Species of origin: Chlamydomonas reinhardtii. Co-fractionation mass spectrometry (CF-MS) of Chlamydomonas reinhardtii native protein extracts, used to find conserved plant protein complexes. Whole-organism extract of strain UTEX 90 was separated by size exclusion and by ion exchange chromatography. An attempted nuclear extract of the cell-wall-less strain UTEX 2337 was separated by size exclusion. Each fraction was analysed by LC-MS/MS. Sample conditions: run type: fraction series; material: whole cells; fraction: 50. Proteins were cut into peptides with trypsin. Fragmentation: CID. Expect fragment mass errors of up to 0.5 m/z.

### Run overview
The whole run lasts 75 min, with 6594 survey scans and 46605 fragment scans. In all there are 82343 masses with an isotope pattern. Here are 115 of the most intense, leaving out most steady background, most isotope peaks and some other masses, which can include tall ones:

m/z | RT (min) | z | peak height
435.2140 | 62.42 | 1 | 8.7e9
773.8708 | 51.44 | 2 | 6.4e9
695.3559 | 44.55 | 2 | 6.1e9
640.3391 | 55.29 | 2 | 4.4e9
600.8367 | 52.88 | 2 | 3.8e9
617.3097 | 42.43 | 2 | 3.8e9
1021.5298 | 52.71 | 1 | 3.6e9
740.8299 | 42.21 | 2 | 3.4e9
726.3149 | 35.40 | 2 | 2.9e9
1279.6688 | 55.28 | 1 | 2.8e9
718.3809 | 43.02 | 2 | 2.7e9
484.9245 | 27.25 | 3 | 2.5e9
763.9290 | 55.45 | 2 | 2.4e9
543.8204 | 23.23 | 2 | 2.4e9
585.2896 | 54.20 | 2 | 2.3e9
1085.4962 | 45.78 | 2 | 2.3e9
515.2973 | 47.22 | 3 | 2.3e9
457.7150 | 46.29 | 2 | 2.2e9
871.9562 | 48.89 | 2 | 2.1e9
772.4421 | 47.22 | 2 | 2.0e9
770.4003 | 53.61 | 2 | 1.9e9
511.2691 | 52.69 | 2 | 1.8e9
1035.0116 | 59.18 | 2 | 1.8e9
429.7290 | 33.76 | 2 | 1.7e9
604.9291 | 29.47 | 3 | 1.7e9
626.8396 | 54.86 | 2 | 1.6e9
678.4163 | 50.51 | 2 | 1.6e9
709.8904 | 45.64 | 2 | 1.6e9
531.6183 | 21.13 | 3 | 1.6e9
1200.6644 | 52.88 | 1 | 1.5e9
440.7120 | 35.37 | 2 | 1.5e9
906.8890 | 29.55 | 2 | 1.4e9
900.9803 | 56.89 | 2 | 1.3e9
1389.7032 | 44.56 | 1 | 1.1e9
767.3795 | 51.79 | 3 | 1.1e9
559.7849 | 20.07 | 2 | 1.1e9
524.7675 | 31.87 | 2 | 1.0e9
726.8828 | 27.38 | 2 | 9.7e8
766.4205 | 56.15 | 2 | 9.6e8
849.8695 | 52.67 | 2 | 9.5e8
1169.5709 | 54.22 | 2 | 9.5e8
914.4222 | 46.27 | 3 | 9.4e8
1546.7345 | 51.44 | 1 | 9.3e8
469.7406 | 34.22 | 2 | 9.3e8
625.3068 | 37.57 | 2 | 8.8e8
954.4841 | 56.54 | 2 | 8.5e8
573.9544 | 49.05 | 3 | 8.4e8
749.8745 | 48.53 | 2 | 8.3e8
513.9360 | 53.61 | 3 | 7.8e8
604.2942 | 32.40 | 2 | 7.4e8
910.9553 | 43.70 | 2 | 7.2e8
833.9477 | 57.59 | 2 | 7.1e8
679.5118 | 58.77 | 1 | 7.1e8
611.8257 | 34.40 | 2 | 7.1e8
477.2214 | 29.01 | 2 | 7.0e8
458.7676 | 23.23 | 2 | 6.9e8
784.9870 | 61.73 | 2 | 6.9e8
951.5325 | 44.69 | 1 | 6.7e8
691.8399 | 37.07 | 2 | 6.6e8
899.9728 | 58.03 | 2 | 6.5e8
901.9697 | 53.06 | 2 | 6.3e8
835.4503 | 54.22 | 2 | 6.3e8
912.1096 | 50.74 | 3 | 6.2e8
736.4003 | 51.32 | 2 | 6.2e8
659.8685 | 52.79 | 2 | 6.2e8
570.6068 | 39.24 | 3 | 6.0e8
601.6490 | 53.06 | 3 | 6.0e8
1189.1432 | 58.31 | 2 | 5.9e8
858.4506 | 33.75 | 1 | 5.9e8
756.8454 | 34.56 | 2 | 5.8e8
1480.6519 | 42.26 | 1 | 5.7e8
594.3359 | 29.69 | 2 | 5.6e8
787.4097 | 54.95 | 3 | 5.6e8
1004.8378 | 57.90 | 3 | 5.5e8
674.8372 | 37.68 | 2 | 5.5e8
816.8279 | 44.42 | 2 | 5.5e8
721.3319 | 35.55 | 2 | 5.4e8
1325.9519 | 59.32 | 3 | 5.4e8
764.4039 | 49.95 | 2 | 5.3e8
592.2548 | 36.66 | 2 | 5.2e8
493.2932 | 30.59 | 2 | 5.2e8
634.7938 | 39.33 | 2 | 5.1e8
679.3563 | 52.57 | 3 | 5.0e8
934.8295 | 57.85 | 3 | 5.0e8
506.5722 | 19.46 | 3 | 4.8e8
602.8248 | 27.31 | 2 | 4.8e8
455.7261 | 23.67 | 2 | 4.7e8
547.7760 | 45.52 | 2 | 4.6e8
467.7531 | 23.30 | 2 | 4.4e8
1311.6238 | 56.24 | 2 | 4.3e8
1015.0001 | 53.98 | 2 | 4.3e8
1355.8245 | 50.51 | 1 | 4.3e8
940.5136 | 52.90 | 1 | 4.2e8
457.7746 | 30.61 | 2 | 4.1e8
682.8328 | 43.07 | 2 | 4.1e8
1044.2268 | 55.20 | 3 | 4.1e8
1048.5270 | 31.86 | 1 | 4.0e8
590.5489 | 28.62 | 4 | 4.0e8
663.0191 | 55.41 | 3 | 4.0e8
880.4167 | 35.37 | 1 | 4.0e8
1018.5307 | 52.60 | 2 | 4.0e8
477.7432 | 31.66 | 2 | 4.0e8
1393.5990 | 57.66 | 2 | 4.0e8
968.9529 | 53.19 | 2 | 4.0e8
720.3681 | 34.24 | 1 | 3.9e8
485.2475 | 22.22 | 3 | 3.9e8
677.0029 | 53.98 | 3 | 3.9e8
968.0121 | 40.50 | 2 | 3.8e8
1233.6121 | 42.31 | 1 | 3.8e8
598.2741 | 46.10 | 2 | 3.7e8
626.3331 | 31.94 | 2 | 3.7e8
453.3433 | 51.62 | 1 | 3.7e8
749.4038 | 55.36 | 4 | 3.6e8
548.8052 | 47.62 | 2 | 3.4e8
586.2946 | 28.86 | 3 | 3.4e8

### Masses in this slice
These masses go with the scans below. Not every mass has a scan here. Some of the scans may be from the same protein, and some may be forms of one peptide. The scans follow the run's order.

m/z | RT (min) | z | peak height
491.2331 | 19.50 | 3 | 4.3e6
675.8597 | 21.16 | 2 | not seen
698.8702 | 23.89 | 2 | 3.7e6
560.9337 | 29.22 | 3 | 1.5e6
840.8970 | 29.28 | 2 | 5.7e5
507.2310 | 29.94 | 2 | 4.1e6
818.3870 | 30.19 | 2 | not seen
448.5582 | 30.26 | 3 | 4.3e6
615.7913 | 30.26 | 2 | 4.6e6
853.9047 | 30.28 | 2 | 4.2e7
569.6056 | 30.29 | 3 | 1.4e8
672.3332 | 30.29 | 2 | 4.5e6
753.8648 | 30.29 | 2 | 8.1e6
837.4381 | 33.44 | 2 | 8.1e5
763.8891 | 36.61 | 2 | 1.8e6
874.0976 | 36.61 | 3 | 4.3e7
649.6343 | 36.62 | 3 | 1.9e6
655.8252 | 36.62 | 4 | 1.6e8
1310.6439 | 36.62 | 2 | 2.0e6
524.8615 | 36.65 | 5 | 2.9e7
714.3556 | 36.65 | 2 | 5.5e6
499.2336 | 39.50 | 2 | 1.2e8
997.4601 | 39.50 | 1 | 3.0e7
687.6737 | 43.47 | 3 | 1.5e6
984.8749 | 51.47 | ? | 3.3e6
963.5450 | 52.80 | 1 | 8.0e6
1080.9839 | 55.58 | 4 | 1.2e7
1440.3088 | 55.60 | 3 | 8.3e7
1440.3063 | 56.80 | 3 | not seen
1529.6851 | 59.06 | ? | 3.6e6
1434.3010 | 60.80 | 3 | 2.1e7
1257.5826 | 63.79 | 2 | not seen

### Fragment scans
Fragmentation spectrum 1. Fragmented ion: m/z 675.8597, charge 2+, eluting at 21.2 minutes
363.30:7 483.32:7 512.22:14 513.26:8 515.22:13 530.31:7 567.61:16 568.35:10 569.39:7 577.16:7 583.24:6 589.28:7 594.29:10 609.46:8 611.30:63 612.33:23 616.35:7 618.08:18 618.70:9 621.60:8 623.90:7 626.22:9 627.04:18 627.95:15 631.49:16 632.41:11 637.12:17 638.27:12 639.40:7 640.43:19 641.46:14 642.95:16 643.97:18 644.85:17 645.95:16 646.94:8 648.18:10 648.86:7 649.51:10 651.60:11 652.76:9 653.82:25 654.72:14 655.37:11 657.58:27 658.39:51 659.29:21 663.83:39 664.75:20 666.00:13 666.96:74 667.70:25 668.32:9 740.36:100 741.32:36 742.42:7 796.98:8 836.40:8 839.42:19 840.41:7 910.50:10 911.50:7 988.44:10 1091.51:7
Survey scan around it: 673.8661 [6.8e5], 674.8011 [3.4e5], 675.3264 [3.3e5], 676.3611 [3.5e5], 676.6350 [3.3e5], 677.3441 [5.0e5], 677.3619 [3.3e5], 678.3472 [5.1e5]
Candidate peptides:
  VAAAQAVPQPEGGR 90%
Source protein: Sulfotransferase domain-containing protein (CHLRE_01g022600v5, A0A2K3E690)
Peak labels:
740.36 y7+
666.96 precursor-H2O++
611.30 b7+
741.32 y7+ isotope
612.33 b7+ isotope
839.42 y8+
512.22 b6+
515.22 y5+
910.50 y9+
594.29 b7-NH3+
626.22 y6-NH3+ or y13++
836.40 b9+
840.41 y8+ isotope
911.50 y9+ isotope
583.24 a7+

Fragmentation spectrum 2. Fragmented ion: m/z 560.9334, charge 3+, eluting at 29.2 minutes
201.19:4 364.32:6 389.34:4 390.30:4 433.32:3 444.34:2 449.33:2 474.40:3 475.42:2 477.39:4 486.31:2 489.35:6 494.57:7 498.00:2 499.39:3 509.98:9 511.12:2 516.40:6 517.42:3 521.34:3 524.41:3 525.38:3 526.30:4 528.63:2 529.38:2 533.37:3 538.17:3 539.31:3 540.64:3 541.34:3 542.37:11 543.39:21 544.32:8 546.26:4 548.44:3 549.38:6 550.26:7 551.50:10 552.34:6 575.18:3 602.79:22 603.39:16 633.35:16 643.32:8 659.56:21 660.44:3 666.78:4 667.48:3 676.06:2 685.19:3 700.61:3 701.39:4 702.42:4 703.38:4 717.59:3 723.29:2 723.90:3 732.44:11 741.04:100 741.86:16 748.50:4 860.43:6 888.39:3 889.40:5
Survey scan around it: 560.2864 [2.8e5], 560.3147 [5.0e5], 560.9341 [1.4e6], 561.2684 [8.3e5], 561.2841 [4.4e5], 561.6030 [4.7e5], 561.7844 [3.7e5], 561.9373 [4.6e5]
Candidate peptides:
  AEYIWADGNEGKAEK 99%
Source protein: a variant or close relative of Glutamine synthetase, chloroplastic (GLN2, Q42689)
Peak labels:
741.04 y13++
602.79 y11++
659.56 y12++
509.98 y10++
643.32 y6-H2O+
201.19 b2+

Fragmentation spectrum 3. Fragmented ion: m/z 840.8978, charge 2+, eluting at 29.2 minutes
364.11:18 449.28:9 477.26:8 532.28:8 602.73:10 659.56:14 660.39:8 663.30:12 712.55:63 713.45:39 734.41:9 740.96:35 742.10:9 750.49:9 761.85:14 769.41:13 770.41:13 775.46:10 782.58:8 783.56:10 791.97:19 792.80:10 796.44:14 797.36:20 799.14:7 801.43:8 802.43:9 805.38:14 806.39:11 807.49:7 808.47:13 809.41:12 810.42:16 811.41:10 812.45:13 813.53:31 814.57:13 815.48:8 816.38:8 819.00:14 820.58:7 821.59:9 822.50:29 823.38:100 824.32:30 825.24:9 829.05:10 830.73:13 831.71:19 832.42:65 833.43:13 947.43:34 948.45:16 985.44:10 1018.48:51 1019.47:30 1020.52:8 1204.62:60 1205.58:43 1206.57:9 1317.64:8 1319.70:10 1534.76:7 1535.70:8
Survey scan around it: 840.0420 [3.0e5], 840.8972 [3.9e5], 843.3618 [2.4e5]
Same neutral mass as scan 2, at another charge and at about the same time. The peaks in common include scan 2's y11++, y12++ and y13++.
Candidate peptides:
  AEYIWADGNEGKAEK 99%
Source protein: a variant or close relative of Glutamine synthetase, chloroplastic (GLN2, Q42689)
Peak labels:
832.42 y8+
1204.62 y11+
1018.48 y10+
1205.58 y11+ isotope
740.96 y13++
947.43 y9+
1019.47 y10+ isotope
831.71 precursor-H2O++
364.11 b3+
948.45 y9+ isotope
659.56 y12++
805.38 y14++
833.43 y8+ isotope
663.30 b5+
602.73 y11++
775.46 y7+
449.28 a4+
734.41 b6+
477.26 b4+
532.28 y5+
1535.70 b14+ isotope
1534.76 b14+

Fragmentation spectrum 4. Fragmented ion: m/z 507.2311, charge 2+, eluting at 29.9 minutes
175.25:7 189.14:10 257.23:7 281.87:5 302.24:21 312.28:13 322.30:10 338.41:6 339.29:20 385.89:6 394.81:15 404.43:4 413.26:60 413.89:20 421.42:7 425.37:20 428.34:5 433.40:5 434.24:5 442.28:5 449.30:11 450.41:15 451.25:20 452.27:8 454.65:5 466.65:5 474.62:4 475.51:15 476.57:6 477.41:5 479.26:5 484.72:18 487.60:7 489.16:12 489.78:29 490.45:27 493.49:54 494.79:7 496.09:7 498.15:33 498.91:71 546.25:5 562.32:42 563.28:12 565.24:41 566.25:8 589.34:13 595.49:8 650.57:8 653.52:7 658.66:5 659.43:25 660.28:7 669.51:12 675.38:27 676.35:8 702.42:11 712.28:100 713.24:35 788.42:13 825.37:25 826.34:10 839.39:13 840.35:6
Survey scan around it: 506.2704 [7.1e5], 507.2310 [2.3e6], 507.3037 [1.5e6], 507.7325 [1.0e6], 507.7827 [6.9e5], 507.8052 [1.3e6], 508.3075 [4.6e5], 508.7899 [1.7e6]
Candidate peptides:
  GMIFNEM(ox)R 99%
Source protein: Glutamine synthetase, chloroplastic (GLN2, Q42689)
Peak labels:
712.28 y5+
413.26 y6++
565.24 y4+
713.24 y5+ isotope
498.15 precursor-H2O++
675.38 b6-NH3+
825.37 y6+
302.24 b3+
451.25 y3+
839.39 b7+
449.30 b4+
826.34 y6+ isotope
322.30 y2+
189.14 b2+
676.35 b6-NH3+ isotope
452.27 y3+ isotope
566.25 y4+ isotope
175.25 y1+
840.35 b7+ isotope
546.25 b5-NH3+
434.24 y3-NH3+

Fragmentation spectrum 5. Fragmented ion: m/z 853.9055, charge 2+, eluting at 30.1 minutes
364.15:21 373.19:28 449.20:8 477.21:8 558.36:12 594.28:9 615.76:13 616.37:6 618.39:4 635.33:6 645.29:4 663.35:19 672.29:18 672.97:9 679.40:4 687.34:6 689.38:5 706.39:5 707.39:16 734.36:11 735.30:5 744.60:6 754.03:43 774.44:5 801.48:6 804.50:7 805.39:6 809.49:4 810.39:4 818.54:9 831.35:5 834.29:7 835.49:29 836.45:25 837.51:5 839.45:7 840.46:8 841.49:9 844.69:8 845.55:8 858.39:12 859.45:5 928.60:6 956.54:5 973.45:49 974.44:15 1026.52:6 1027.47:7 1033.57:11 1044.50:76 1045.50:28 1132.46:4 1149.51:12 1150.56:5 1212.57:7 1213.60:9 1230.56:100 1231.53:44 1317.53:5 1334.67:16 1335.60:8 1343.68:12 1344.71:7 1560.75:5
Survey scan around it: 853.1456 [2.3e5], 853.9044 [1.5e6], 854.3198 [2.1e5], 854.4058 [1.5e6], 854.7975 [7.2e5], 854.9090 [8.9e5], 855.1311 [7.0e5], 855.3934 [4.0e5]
Candidate peptides:
  AEYIWADGNEGKPEK 99%
Source protein: Glutamine synthetase, chloroplastic (GLN2, Q42689)
Peak labels:
1230.56 y11+
1044.50 y10+
973.45 y9+
1231.53 y11+ isotope
754.03 y13++
1045.50 y10+ isotope
373.19 y3+
364.15 b3+
663.35 b5+
672.29 y12++
1334.67 b12+
974.44 y9+ isotope
615.76 y11++
1343.68 y12+
558.36 y5+
1149.51 b10+
858.39 y8+
734.36 b6+
841.49 y8-NH3+
1213.60 y11-NH3+
818.54 y14++
477.21 b4+
449.20 a4+
844.69 precursor-H2O++
840.46 y8-H2O+
1335.60 b12+ isotope
1212.57 y11-H2O+
1027.47 y10-NH3+
1344.71 y12+ isotope
801.48 y7+
1026.52 y10-H2O+
635.33 a5+
687.34 y6+
1317.53 b12-NH3+
1560.75 b14+
956.54 y9-NH3+
735.30 b6+ isotope
831.35 b7-H2O+
1150.56 b10+ isotope
859.45 y8+ isotope
706.39 a6+
645.29 b5-H2O+
1132.46 b10-NH3+

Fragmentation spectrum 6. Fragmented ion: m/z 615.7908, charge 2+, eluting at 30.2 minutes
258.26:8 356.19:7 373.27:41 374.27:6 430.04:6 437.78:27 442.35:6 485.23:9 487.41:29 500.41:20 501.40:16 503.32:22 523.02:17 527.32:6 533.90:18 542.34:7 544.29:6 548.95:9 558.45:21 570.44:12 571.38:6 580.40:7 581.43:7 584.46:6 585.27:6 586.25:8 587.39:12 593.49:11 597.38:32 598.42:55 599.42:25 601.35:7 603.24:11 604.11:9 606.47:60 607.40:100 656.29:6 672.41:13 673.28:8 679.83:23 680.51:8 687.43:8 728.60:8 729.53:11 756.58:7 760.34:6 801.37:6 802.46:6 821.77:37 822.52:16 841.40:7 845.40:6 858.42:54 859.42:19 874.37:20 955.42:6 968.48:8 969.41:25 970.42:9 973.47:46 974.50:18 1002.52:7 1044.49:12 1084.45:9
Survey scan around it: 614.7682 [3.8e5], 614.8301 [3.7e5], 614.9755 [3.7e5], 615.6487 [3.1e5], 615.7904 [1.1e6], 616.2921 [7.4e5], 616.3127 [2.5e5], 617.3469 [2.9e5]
Against scan 5, this peptide measures about 476.23 Da lighter. The two peak together, so the shorter may have broken off the longer in the ion source. Shared peaks include that scan's y3+, y5+, y6+, y7+, y9+ and y10+. Moved by the same mass: that scan's b6+ to 258.26 (b2+ here), b14+ to 1084.45 (b10+ here).
Candidate peptides:
  WADGNEGKPEK 99%
Source protein: Glutamine synthetase, chloroplastic (GLN2, Q42689)
Peak labels:
606.47 precursor-H2O++
858.42 y8+ or b8+
973.47 y9+
373.27 y3+
487.41 y9++
558.45 y5+
974.50 y9+ isotope
523.02 y10++
501.40 y4+
1044.49 y10+
1084.45 b10+
258.26 b2+
687.43 y6+
374.27 y3+ isotope
544.29 b5+
656.29 b6-NH3+
527.32 b5-NH3+
801.37 y7+

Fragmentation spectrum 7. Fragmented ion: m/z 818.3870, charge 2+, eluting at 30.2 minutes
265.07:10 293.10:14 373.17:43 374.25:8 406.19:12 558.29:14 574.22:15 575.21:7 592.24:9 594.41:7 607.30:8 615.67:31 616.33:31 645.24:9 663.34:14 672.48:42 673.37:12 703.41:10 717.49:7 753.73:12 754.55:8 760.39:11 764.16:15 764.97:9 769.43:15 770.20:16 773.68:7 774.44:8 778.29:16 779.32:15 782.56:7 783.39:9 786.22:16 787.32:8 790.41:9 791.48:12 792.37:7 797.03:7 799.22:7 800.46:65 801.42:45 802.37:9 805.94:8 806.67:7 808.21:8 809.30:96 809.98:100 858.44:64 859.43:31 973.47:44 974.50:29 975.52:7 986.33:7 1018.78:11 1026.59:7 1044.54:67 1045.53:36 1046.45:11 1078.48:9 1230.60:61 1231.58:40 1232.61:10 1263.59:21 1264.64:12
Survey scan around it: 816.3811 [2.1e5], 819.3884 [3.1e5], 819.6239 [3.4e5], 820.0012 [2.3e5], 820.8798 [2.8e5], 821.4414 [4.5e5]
Compared with scan 5, this peptide measures about 71.04 Da lighter. The peaks in common include that scan's y5+, y7+, y8+, y9+, y10+, y11+, y11++ and y12++. Shifted by that mass: scan 5's b3+ to 293.10 (b2+ here), b4+ to 406.19 (b3+ here), b5+ to 592.24 (b4+ here), b6+ to 663.34 (b5+ here), b10+ to 1078.48 (b9+ here).
Candidate peptides:
  EYIWADGNEGKPEK 99%
Source protein: Glutamine synthetase, chloroplastic (GLN2, Q42689)
Peak labels:
809.30 precursor-H2O++
1044.54 y10+
858.44 y8+
1230.60 y11+
801.42 y7+
973.47 y9+
373.17 y3+
672.48 y12++
1231.58 y11+ isotope
1045.53 y10+ isotope
859.43 y8+ isotope
615.67 y11++
974.50 y9+ isotope
1263.59 b11+
778.29 b6+
574.22 b4-H2O+
293.10 b2+
663.34 b5+
558.29 y5+
1264.64 b11+ isotope
406.19 b3+
760.39 b6-H2O+
265.07 a2+
592.24 b4+
783.39 y7-H2O+
802.37 y7+ isotope
645.24 b5-H2O+
1078.48 b9+
374.25 y3+ isotope
1026.59 y10-H2O+
575.21 b4-H2O+ isotope

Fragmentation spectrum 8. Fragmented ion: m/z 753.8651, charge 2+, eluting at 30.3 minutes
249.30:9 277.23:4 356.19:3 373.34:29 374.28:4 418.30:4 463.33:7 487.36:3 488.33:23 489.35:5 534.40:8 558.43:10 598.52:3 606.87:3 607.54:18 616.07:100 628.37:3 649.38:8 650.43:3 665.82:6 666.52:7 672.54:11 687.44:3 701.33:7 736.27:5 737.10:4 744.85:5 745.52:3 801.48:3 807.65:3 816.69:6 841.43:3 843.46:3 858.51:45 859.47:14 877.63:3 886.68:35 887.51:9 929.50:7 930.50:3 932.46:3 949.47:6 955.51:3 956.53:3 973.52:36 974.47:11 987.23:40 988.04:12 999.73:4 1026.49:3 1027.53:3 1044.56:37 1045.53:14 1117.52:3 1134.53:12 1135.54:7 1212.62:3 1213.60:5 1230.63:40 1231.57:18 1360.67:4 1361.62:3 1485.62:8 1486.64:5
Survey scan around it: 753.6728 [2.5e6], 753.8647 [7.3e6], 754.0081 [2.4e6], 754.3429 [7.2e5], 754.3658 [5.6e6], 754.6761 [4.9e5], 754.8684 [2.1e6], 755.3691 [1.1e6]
Compared with scan 7, this peptide measures about 129.04 Da lighter. Shared peaks include that scan's y5+, y7+, y8+, y9+, y10+, y11+, y11++ and y12++. Moved by the same mass: scan 7's b3+ to 277.23 (b2+ here), b4+ to 463.33 (b3+ here), b5+ to 534.40 (b4+ here), b6+ to 649.38 (b5+ here), b9+ to 949.47 (b8+ here).
Candidate peptides:
  YIWADGNEGKPEK 99%
Source protein: Glutamine synthetase, chloroplastic (GLN2, Q42689)
Peak labels:
616.07 y11++
858.51 y8+
1230.63 y11+
1044.56 y10+
973.52 y9+
373.34 y3+
859.47 y8+ isotope
1045.53 y10+ isotope
1134.53 b10+
672.54 y12++
974.47 y9+ isotope
558.43 y5+
249.30 a2+
649.38 b5+
534.40 b4+
463.33 b3+
1135.54 b10+ isotope
949.47 b8+
277.23 b2+
1360.67 b12+
374.28 y3+ isotope
801.48 y7+
956.53 y9-NH3+
1212.62 y11-H2O+
687.44 y6+
487.36 y9++
955.51 y9-H2O+
356.19 y3-NH3+
932.46 b8-NH3+
1026.49 y10-H2O+
1361.62 b12+ isotope
841.43 y8-NH3+
650.43 b5+ isotope
1117.52 b10-NH3+

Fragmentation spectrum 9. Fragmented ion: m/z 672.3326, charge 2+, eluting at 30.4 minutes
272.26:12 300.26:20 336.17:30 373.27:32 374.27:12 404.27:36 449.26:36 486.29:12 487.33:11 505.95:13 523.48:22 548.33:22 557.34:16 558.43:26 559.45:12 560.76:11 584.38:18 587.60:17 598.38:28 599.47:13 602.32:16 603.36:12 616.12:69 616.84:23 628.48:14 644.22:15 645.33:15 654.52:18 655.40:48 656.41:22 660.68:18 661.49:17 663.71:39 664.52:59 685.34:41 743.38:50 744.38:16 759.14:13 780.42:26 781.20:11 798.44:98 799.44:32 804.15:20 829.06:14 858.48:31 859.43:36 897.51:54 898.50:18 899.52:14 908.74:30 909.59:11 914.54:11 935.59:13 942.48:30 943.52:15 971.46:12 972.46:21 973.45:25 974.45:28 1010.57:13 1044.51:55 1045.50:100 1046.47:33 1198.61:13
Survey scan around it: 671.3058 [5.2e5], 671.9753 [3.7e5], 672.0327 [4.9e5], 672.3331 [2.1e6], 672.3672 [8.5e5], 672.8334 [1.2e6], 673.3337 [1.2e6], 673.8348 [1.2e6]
Against scan 6, this peptide measures about 113.08 Da heavier. The two peak together, so the shorter may have broken off the longer in the ion source. The peaks in common include scan 6's y3+, y5+, y9+ and y10+.
Candidate peptides:
  IWADGNEGKPEK 99%
Source protein: Glutamine synthetase, chloroplastic (GLN2, Q42689)
Peak labels:
616.12 y11++
1044.51 y10+
663.71 precursor-H2O++
373.27 y3+
858.48 y8+
558.43 y5+
973.45 y9+
300.26 b2+
486.29 b4+
971.46 b9+
559.45 y5+ isotope
272.26 a2+

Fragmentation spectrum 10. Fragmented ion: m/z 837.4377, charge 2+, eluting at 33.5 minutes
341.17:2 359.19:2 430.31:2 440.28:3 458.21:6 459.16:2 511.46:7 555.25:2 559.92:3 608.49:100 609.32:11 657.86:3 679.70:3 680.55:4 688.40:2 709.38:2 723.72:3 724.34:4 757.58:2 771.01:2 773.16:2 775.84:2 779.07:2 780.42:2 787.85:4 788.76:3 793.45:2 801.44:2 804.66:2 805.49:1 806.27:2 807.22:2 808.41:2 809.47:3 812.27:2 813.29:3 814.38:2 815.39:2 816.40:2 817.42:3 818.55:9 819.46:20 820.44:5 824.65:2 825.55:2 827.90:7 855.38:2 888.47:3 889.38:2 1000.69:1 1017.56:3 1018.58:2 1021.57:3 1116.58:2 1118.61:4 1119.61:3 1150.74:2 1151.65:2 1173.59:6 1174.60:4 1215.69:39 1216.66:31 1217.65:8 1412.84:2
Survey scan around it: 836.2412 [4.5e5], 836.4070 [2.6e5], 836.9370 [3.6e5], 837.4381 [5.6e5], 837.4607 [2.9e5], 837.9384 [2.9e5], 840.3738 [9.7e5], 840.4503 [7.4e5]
Candidate peptides:
  SAAEVPPPPGQLEQPR via the M+1 peak 90%
Source protein: non-specific serine/threonine protein kinase (snrk2.1, A8KS37)
Peak labels:
608.49 y11++
1215.69 y11+
1216.66 y11+ isotope
818.55 a9+
458.21 b5+
1118.61 y10+
809.47 y7-H2O+
440.28 b5-H2O+
657.86 y12++
1119.61 y10+ isotope
1021.57 y9+
559.92 y10++
459.16 b5+ isotope

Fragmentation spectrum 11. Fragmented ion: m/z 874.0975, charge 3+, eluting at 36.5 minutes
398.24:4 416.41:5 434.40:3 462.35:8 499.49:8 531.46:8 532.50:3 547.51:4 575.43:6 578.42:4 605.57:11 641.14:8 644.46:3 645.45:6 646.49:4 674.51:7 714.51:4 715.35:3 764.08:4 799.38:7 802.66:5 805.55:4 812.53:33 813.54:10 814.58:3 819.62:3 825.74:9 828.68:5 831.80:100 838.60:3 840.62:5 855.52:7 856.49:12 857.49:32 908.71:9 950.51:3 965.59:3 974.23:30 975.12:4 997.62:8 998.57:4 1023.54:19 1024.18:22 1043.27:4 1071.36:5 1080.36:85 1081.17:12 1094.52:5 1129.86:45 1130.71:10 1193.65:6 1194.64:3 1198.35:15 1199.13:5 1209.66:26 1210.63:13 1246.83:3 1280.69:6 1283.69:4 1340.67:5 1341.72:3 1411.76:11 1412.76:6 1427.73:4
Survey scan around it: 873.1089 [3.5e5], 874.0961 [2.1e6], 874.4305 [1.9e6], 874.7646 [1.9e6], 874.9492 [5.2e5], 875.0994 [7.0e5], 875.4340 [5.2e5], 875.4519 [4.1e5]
Candidate peptides:
  GAPHVLVMC(cam)EVFAPDGKPHSTNTR 99%
Source protein: Glutamine synthetase, chloroplastic (GLN2, Q42689)
Peak labels:
831.80 y22+++
1080.36 y19++
1129.86 y20++
812.53 y7+
974.23 y17++
1209.66 y11+
1023.54 y18++
1198.35 y21++
1210.63 y11+ isotope
605.57 y11++
1411.76 b13+
813.54 y7+ isotope
908.71 y16++
997.62 y9+
462.35 b5+
641.14 y12++
499.49 y9++
674.51 b7+
1412.76 b13+ isotope
575.43 b6+
1280.69 y12+
1193.65 b11+
1340.67 b12+
828.68 y15++
805.55 b8+
578.42 y5+
1427.73 y13+
764.08 y14++
998.57 y9+ isotope
1246.83 y22++
1194.64 b11+ isotope
965.59 b9+
1341.72 b12+ isotope

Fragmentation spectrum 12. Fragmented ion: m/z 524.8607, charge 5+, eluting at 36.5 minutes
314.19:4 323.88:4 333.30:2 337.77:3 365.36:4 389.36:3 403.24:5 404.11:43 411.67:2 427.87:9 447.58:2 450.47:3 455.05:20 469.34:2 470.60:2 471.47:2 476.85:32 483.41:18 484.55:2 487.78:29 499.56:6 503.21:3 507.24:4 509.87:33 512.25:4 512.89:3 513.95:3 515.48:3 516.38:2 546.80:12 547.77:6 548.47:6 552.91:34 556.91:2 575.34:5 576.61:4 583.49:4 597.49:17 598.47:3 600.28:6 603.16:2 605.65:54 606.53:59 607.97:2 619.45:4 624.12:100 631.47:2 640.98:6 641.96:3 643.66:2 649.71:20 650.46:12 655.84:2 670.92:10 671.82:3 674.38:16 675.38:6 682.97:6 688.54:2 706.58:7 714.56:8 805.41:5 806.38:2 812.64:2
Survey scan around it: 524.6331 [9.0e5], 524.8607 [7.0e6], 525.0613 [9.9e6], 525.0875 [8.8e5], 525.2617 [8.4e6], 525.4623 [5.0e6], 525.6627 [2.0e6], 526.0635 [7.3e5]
The same neutral mass as scan 11, in a different charge state and at about the same time. Shared peaks include that scan's b6+, b7+ and b8+.
Candidate peptides:
  GAPHVLVMC(cam)EVFAPDGKPHSTNTR 99%
Source protein: Glutamine synthetase, chloroplastic (GLN2, Q42689)
Peak labels:
552.91 y15+++
509.87 y14+++
476.85 y13+++
649.71 y17+++
483.41 b9++
597.49 b11++
674.38 b7+
670.92 b12++
427.87 y12+++
675.38 b7+ isotope
575.34 b6+
805.41 b8+
806.38 b8+ isotope

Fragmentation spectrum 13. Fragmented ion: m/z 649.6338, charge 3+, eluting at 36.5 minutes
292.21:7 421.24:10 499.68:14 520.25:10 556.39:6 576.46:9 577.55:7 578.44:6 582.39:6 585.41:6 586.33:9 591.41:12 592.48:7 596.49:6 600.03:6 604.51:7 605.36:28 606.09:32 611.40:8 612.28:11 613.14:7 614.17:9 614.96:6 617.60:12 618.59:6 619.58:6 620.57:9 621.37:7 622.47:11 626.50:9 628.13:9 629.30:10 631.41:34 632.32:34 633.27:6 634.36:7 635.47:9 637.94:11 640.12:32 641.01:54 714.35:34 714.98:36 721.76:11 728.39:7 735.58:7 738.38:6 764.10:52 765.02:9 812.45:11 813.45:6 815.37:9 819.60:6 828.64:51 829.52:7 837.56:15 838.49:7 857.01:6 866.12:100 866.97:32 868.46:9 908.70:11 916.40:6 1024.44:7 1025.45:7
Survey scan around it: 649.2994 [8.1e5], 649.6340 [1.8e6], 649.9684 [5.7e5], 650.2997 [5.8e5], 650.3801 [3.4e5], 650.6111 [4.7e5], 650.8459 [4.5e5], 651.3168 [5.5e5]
Against scan 11, this peptide measures about 673.39 Da lighter. Recurring here: scan 11's y7+, y9++, y11++, y12++, y14++, y15++ and y16++. Moved by the same mass: that scan's b9+ to 292.21 (b2+ here), b11+ to 520.25 (b4+ here), b13+ to 738.38 (b6+ here).
Candidate peptides:
  MC(cam)EVFAPDGKPHSTNTR 99%
Source protein: Glutamine synthetase, chloroplastic (GLN2, Q42689)
Peak labels:
641.01 y12++
764.10 y14++
828.64 y15++
714.35 y13++
605.36 y11++
499.68 y9++
812.45 y7+
908.70 y16++
520.25 b4+
421.24 b3+
292.21 b2+
813.45 y7+ isotope
738.38 b6+

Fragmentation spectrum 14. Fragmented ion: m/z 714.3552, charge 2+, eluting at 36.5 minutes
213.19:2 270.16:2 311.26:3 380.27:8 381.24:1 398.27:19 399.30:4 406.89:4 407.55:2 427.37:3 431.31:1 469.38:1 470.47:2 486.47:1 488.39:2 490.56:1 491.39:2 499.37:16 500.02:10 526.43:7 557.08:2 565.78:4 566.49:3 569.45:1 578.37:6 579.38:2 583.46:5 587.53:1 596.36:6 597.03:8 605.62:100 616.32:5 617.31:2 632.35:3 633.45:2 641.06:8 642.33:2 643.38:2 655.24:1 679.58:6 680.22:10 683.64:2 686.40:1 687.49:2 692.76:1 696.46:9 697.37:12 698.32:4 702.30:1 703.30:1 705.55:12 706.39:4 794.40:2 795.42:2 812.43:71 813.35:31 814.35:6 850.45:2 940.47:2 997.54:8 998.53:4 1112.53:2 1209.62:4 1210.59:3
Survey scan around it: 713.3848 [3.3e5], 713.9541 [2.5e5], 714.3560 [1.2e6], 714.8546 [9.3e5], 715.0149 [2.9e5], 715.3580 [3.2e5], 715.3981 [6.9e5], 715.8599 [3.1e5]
Relative to scan 13, this peptide measures about 519.18 Da lighter. Recurring here: scan 13's y7+, y9++, y11++ and y12++.
Candidate peptides:
  FAPDGKPHSTNTR 99%
Source protein: Glutamine synthetase, chloroplastic (GLN2, Q42689)
Peak labels:
605.62 y11++
812.43 y7+
813.35 y7+ isotope
499.37 y9++
705.55 precursor-H2O++
697.37 y6-H2O+
696.46 b7-NH3+
641.06 y12++
997.54 y9+
596.36 y11-H2O++
578.37 y5+
616.32 b6+
1209.62 y11+
406.89 y7++
998.53 y9+ isotope
1210.59 y11+ isotope
491.39 y4+
850.45 b8+
617.31 b6+ isotope
940.47 y8+
579.38 y5+ isotope

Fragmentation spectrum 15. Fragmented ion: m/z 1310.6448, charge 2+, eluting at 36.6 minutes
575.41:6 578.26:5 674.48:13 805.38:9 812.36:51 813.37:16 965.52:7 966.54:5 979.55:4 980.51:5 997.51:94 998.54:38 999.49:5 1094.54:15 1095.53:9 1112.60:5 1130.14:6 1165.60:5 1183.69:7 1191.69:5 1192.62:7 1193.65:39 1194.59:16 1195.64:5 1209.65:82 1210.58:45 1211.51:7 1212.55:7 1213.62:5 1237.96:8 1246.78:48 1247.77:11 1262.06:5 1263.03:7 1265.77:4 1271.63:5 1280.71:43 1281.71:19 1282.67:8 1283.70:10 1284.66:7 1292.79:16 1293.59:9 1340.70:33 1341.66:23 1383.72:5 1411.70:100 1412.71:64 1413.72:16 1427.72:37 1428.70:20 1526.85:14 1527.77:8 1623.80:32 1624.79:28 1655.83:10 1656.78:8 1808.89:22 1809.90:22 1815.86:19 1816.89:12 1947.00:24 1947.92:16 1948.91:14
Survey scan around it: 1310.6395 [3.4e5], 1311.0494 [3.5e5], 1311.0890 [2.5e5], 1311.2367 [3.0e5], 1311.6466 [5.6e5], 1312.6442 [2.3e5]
Same neutral mass as scan 11, at another charge and at about the same time. Shared peaks include scan 11's b13+, y5+, y7+, y9+, y11+, y12+, y13+ and y22++.
Candidate peptides:
  GAPHVLVMC(cam)EVFAPDGKPHSTNTR 99%
Source protein: Glutamine synthetase, chloroplastic (GLN2, Q42689)
Peak labels:
1411.70 b13+
997.51 y9+
1209.65 y11+
1412.71 b13+ isotope
812.36 y7+
1246.78 y22++
1210.58 y11+ isotope
1280.71 y12+
1193.65 b11+
998.54 y9+ isotope
1427.72 y13+
1340.70 b12+
1623.80 b15+
1624.79 b15+ isotope
1947.00 y17+
1341.66 b12+ isotope
1808.89 b17+
1809.90 b17+ isotope
1428.70 y13+ isotope
1281.71 y12+ isotope
1815.86 y16+
1947.92 y17+ isotope
813.37 y7+ isotope
1194.59 b11+ isotope
1094.54 b10+
1526.85 y14+
674.48 b7+
1816.89 y16+ isotope
1655.83 y15+
805.38 b8+
1527.77 y14+ isotope
1656.78 y15+ isotope
965.52 b9+
1192.62 y11-NH3+
575.41 b6+
980.51 y9-NH3+
1165.60 a11+
966.54 b9+ isotope
578.26 y5+
1383.72 a13+
1112.60 y10+
1191.69 y11-H2O+
979.55 y9-H2O+

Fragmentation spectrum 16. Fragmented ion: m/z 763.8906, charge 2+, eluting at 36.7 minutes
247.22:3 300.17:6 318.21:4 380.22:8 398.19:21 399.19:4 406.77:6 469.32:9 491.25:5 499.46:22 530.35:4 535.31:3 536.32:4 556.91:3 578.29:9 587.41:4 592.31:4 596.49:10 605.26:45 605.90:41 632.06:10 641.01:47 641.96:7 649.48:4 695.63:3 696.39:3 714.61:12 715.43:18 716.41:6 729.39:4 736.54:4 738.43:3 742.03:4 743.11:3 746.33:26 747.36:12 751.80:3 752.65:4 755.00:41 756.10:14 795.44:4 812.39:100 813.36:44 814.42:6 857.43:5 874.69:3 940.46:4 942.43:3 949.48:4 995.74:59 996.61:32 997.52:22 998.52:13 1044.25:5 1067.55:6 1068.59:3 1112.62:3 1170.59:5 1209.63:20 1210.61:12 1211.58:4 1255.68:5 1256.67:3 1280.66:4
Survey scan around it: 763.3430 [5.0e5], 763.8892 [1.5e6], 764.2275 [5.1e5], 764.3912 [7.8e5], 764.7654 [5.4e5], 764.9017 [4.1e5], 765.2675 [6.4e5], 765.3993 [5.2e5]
Relative to scan 14, this peptide measures about 99.07 Da heavier. Recurring here: scan 14's y5+, y7+, y8+, y9+, y9++, y11+, y11++ and y12++. Moved by the same mass: that scan's b8+ to 949.48 (b9+ here).
Candidate peptides:
  VFAPDGKPHSTNTR 99%
Source protein: Glutamine synthetase, chloroplastic (GLN2, Q42689)
Peak labels:
812.39 y7+
641.01 y12++
605.26 y11++
813.36 y7+ isotope
755.00 precursor-H2O++
499.46 y9++
997.52 y9+
1209.63 y11+
715.43 b7+ or y6+
998.52 y9+ isotope
714.61 y13++
1210.61 y11+ isotope
596.49 y11-H2O++
632.06 y12-H2O++
578.29 y5+
300.17 b3-H2O+
491.25 y4+
318.21 b3+
940.46 y8+
1280.66 y12+
530.35 b5+
587.41 b6+
949.48 b9+
1112.62 y10+
247.22 b2+
556.91 y10++

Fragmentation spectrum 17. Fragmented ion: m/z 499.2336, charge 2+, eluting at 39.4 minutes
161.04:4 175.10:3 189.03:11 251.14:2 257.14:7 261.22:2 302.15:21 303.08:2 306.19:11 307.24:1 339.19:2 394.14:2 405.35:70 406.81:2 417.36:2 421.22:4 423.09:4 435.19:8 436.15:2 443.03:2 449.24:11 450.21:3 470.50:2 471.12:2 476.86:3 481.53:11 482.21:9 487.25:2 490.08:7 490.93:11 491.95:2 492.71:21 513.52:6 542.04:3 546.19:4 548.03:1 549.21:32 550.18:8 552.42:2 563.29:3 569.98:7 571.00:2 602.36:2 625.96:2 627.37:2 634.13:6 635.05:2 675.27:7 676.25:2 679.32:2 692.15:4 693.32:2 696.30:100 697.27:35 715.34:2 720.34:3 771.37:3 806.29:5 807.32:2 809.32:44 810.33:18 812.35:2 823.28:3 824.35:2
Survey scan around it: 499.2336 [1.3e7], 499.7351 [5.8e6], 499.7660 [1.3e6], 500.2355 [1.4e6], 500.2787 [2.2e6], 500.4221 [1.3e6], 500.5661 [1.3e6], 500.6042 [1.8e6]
Compared with scan 4, this peptide measures about 16.00 Da lighter. The peaks in common include that scan's b2+, b3+, b4+ and y1+. Moved by the same mass: that scan's b7+ to 823.28, y2+ to 306.19, y3+ to 435.19, y4+ to 549.21, y5+ to 696.30.
Candidate peptides:
  GMIFNEMR 99%
Source protein: Glutamine synthetase, chloroplastic (GLN2, Q42689)
Peak labels:
696.30 y5+
405.35 y6++
809.32 y6+
697.27 y5+ isotope
549.21 y4+
302.15 b3+
810.33 y6+ isotope
306.19 y2+
449.24 b4+
189.03 b2+
550.18 y4+ isotope
435.19 y3+
675.27 b6-NH3+
806.29 b7-NH3+
692.15 b6+
421.22 a4+
546.19 b5-NH3+
161.04 a2+
175.10 y1+
563.29 b5+
823.28 b7+
450.21 b4+ isotope
807.32 b7-NH3+ isotope
676.25 b6-NH3+ isotope
436.15 y3+ isotope
824.35 b7+ isotope
693.32 b6+ isotope

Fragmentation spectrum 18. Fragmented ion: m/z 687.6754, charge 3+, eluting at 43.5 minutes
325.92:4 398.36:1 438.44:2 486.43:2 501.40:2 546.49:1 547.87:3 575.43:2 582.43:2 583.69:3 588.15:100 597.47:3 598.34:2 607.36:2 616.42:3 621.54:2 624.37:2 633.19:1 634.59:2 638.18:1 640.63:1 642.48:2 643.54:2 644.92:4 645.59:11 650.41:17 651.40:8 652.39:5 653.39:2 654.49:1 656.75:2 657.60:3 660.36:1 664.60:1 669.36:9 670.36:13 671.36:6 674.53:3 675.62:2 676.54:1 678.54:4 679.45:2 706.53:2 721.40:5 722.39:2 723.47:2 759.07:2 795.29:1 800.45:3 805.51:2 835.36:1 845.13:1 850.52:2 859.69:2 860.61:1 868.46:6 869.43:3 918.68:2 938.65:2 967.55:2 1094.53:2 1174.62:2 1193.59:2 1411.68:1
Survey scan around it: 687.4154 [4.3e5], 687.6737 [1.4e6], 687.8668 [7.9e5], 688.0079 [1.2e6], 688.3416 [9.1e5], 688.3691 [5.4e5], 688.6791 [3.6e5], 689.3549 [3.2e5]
Compared with scan 12, the neutral mass is about 559.26 Da lighter. Recurring here: that scan's b6+, b7+, b8+ and b11++.
Candidate peptides:
  GAPHVLVMC(cam)EVFAPDGKPH 99%
Source protein: Glutamine synthetase, chloroplastic (GLN2, Q42689)
Peak labels:
588.15 b11-H2O++
650.41 y6+
670.36 b12++
651.40 y6+ isotope
868.46 y8+
721.40 y7+
325.92 y6++
869.43 y8+ isotope
597.47 b11++
800.45 y14++
547.87 b10++
674.53 b7+
805.51 b8+
722.39 y7+ isotope
918.68 y16++
575.43 b6+
967.55 y9+
1094.53 b10+

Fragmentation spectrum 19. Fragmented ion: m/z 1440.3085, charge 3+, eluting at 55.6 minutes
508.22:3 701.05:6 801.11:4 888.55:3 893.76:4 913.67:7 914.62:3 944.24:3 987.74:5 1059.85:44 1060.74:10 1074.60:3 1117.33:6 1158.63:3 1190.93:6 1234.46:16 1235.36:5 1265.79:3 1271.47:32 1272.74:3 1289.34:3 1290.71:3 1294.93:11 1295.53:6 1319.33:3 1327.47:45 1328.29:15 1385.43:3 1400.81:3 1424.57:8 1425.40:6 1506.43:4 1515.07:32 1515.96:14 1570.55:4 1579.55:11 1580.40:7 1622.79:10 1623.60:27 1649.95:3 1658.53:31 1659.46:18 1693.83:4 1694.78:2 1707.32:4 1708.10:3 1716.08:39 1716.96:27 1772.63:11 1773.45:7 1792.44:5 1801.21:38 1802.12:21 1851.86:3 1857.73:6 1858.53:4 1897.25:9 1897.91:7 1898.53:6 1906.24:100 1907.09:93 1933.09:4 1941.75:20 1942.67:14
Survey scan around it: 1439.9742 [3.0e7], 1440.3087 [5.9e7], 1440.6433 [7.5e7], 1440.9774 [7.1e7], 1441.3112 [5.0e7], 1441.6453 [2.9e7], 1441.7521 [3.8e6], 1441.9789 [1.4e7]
Candidate peptides:
  C(cam)FEAPLGLDASEYPDWSFDGSSTGQ(deam)AEGNNSDC(cam)ILRPVR 40%
  C(cam)FEAPLGLDASEYPDWSFDGSSTGQAEGNN(deam)SDC(cam)ILRPVR 30%
  C(cam)FEAPLGLDASEYPDWSFDGSSTGQAEGN(deam)NSDC(cam)ILRPVR 25%
Source protein: Glutamine synthetase, chloroplastic (GLN2, Q42689)
Peak labels, taking the likeliest candidate:
1906.24 y35++
1327.47 y24++
1059.85 y20++
1716.08 y31++
1801.21 y33++
1515.07 y27++
1271.47 y35+++
1658.53 y30++
1623.60 y29++
1941.75 y36++
1234.46 y23++
1579.55 y28++
1772.63 y32++
1294.93 y36+++
1897.25 b35++ or y35-H2O++
1424.57 y26-H2O++
913.67 y7+
1190.93 y22++
1295.53 b24++
1857.73 y34++
1792.44 y33-H2O++
801.11 y14++
1707.32 y31-H2O++
1290.71 b12+
1385.43 y25++
1400.81 y12+
888.55 b8+
508.22 b4+
914.62 y7+ isotope
1851.86 b16+
1074.60 b10+

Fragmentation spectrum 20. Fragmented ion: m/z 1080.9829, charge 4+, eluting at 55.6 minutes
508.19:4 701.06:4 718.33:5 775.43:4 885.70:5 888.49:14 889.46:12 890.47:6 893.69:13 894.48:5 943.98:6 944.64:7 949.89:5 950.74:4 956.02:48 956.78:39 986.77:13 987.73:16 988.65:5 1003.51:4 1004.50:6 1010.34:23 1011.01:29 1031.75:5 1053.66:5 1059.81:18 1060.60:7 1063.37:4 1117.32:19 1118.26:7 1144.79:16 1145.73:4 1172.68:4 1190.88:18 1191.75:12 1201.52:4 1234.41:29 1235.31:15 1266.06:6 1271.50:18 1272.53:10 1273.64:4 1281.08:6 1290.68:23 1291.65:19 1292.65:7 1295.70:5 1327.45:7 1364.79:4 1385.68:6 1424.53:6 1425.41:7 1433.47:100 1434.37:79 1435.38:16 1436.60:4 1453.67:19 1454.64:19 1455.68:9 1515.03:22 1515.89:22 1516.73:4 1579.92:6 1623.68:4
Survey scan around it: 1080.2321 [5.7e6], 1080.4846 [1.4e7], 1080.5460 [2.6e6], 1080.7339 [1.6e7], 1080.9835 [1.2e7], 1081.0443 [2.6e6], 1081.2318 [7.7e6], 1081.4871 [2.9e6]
Candidate peptides:
  C(cam)FEAPLGLDASEYPDWSFDGSSTGQAEGNN(deam)SDC(cam)ILRPVR via the M+2 peak 40%
  C(cam)FEAPLGLDASEYPDWSFDGSSTGQAEGN(deam)NSDC(cam)ILRPVR via the M+2 peak 35%
  C(cam)FEAPLGLDASEYPDWSFDGSSTGQ(deam)AEGNNSDC(cam)ILRPVR via the M+2 peak 10%
  none of these 15%
Source protein: Glutamine synthetase, chloroplastic (GLN2, Q42689)
Peak labels, taking the likeliest candidate:
1433.47 y26++
956.02 y26+++
1234.41 y23++
1290.68 b12+
1515.03 y27++
1453.67 b13+
1117.32 y21++
1454.64 b13+ isotope
1291.65 b12+ isotope
1190.88 y22++
1059.81 y20++
1271.50 y35+++
1144.79 y31+++
888.49 b8+
944.64 y17++
1579.92 y28++
718.33 b6+
1031.75 y19++
1295.70 b24++
508.19 b4+
1003.51 b9+
775.43 b7+

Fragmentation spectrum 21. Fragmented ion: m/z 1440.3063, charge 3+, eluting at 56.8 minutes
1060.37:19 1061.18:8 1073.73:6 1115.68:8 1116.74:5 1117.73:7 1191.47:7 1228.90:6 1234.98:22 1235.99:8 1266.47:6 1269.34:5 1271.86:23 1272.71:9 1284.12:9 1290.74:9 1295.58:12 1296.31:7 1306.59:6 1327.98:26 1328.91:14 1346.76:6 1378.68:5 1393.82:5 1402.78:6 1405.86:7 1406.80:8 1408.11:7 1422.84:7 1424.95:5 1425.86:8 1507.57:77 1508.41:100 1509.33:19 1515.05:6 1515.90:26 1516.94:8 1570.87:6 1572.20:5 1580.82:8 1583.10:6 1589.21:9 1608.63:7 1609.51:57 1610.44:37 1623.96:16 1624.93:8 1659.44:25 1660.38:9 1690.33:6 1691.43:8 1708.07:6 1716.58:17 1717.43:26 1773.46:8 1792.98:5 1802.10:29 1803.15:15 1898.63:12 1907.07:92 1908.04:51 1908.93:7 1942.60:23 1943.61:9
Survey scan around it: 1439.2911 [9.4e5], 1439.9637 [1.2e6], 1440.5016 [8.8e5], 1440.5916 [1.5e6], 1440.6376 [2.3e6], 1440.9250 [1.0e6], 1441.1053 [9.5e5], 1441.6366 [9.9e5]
Candidate peptides:
  C(cam)FEAPLGLDASEYPDWSFDGSSTGQAEGNN(deam)SDC(cam)ILRPVR 25%
  C(cam)FEAPLGLDASEYPDWSFDGSSTGQAEGN(deam)NSDC(cam)ILRPVR 20%
  C(cam)FEAPLGLDASEYPDWSFDGSSTGQ(deam)AEGNNSDC(cam)ILRPVR 10%
  none of these 45%
Source protein: Glutamine synthetase, chloroplastic (GLN2, Q42689), if the peptide is right
Peak labels, taking the likeliest candidate:
1327.98 y24++
1234.98 y23++
1060.37 y20++
1716.58 y31++
1295.58 b24++
1290.74 b12+
1115.68 y9+
1117.73 y21++
1116.74 y9+ isotope

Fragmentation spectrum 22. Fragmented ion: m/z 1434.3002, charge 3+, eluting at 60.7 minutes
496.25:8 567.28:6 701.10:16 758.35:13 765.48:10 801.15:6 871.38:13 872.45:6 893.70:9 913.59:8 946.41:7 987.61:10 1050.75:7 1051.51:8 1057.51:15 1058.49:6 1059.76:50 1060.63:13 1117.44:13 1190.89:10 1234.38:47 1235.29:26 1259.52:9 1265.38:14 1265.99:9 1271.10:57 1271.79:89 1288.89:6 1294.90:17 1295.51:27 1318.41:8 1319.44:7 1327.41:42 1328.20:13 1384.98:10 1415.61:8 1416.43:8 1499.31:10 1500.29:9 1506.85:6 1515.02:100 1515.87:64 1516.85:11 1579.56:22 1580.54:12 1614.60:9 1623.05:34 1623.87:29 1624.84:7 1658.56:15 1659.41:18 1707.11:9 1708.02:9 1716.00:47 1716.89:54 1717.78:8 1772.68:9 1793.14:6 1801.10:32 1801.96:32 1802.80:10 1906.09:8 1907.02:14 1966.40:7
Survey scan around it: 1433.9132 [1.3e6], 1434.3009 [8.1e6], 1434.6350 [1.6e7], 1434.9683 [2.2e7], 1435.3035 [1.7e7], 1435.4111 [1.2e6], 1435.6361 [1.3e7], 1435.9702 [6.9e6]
Candidate peptides:
  C(pyrocam)FEAPLGLDASEYPDWSFDGSSTGQAEGNNSDC(cam)ILRPVR 70%
  none of these 30%
Source protein: Glutamine synthetase, chloroplastic (GLN2, Q42689), if the peptide is right
Peak labels:
1515.02 y27++
1271.10 y35+++
1059.76 y20++
1234.38 y23++
1716.00 y31++
1327.41 y24++
1623.05 y29++
1801.10 y33++
1579.56 y28++
1294.90 y36+++
1057.51 b10+
1658.56 y30++
1117.44 y21++
871.38 b8+
758.35 b7+
987.61 y18++
1384.98 y25++
765.48 y13++
1190.89 y22++
893.70 y16++
1772.68 y32++
1906.09 y35++
913.59 y7+
1050.75 y20-H2O++
1058.49 b10+ isotope
801.15 y14++
872.45 b8+ isotope

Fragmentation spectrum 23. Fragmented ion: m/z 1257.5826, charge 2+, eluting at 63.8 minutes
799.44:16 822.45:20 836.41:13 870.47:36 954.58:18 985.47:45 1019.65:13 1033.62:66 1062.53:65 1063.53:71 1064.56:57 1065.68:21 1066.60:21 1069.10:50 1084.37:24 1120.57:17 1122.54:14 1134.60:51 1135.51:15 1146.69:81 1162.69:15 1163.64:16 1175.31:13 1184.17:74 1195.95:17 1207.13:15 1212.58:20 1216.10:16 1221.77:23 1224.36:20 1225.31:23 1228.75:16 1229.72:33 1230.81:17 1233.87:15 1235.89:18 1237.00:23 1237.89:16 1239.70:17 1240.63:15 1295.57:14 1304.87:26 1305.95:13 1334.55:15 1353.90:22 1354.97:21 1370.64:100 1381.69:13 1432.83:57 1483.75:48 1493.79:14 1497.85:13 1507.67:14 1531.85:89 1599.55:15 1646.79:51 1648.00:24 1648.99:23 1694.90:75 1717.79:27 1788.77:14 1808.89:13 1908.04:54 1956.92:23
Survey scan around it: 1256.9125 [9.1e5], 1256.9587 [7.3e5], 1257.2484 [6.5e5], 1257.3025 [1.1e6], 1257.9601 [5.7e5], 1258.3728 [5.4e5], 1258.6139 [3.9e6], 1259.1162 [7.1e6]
Candidate peptides: unknown

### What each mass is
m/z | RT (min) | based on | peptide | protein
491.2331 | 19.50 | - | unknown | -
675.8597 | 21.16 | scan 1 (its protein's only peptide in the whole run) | VAAAQAVPQPEGGR | Sulfotransferase domain-containing protein (A0A2K3E690) (rests on one peptide)
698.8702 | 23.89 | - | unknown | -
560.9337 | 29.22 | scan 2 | AEYIWADGNEGKAEK | a variant or close relative of GLN2
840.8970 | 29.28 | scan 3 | AEYIWADGNEGKAEK | a variant or close relative of GLN2
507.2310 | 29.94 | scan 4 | GMIFNEM(ox)R | GLN2
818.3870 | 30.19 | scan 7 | EYIWADGNEGKPEK | GLN2
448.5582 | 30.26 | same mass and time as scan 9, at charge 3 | IWADGNEGKPEK | GLN2
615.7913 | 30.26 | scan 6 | WADGNEGKPEK | GLN2
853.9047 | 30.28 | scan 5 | AEYIWADGNEGKPEK | GLN2
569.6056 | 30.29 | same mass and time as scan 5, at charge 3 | AEYIWADGNEGKPEK | GLN2
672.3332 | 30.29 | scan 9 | IWADGNEGKPEK | GLN2
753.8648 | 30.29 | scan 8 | YIWADGNEGKPEK | GLN2
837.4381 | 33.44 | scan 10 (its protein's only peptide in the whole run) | SAAEVPPPPGQLEQPR via the M+1 peak | snrk2.1 (rests on one peptide)
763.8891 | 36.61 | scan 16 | VFAPDGKPHSTNTR | GLN2
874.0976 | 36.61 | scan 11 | GAPHVLVMC(cam)EVFAPDGKPHSTNTR | GLN2
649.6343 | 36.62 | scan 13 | MC(cam)EVFAPDGKPHSTNTR | GLN2
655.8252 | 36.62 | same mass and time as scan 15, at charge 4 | GAPHVLVMC(cam)EVFAPDGKPHSTNTR | GLN2
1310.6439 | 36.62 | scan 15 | GAPHVLVMC(cam)EVFAPDGKPHSTNTR | GLN2
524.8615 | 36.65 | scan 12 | GAPHVLVMC(cam)EVFAPDGKPHSTNTR | GLN2
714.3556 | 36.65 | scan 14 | FAPDGKPHSTNTR | GLN2
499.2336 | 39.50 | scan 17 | GMIFNEMR | GLN2
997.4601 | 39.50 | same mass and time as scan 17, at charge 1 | GMIFNEMR | GLN2
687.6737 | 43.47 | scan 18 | GAPHVLVMC(cam)EVFAPDGKPH | GLN2
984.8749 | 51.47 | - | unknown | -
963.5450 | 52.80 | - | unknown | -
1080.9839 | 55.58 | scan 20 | C(cam)FEAPLGLDASEYPDWSFDGSSTGQAEGNN(deam)SDC(cam)ILRPVR via the M+2 peak (uncertain) | GLN2
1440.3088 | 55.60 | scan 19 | C(cam)FEAPLGLDASEYPDWSFDGSSTGQ(deam)AEGNNSDC(cam)ILRPVR (site uncertain) | GLN2
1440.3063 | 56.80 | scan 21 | C(cam)FEAPLGLDASEYPDWSFDGSSTGQAEGNN(deam)SDC(cam)ILRPVR (only a guess) | GLN2, if the peptide is right
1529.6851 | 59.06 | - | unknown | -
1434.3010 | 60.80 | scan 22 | C(pyrocam)FEAPLGLDASEYPDWSFDGSSTGQAEGNNSDC(cam)ILRPVR (uncertain) | GLN2, if the peptide is right
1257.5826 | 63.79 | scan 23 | unknown | -

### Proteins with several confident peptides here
- Scans 2, 3, 4, 5, 6, 7, 8, 9, 11, 12, 13, 14, 15, 16, 17, 18, 19 and 20: 13 peptides of Glutamine synthetase, chloroplastic (GLN2, Q42689) or of its close relatives. Scans 21 and 22 may belong here too.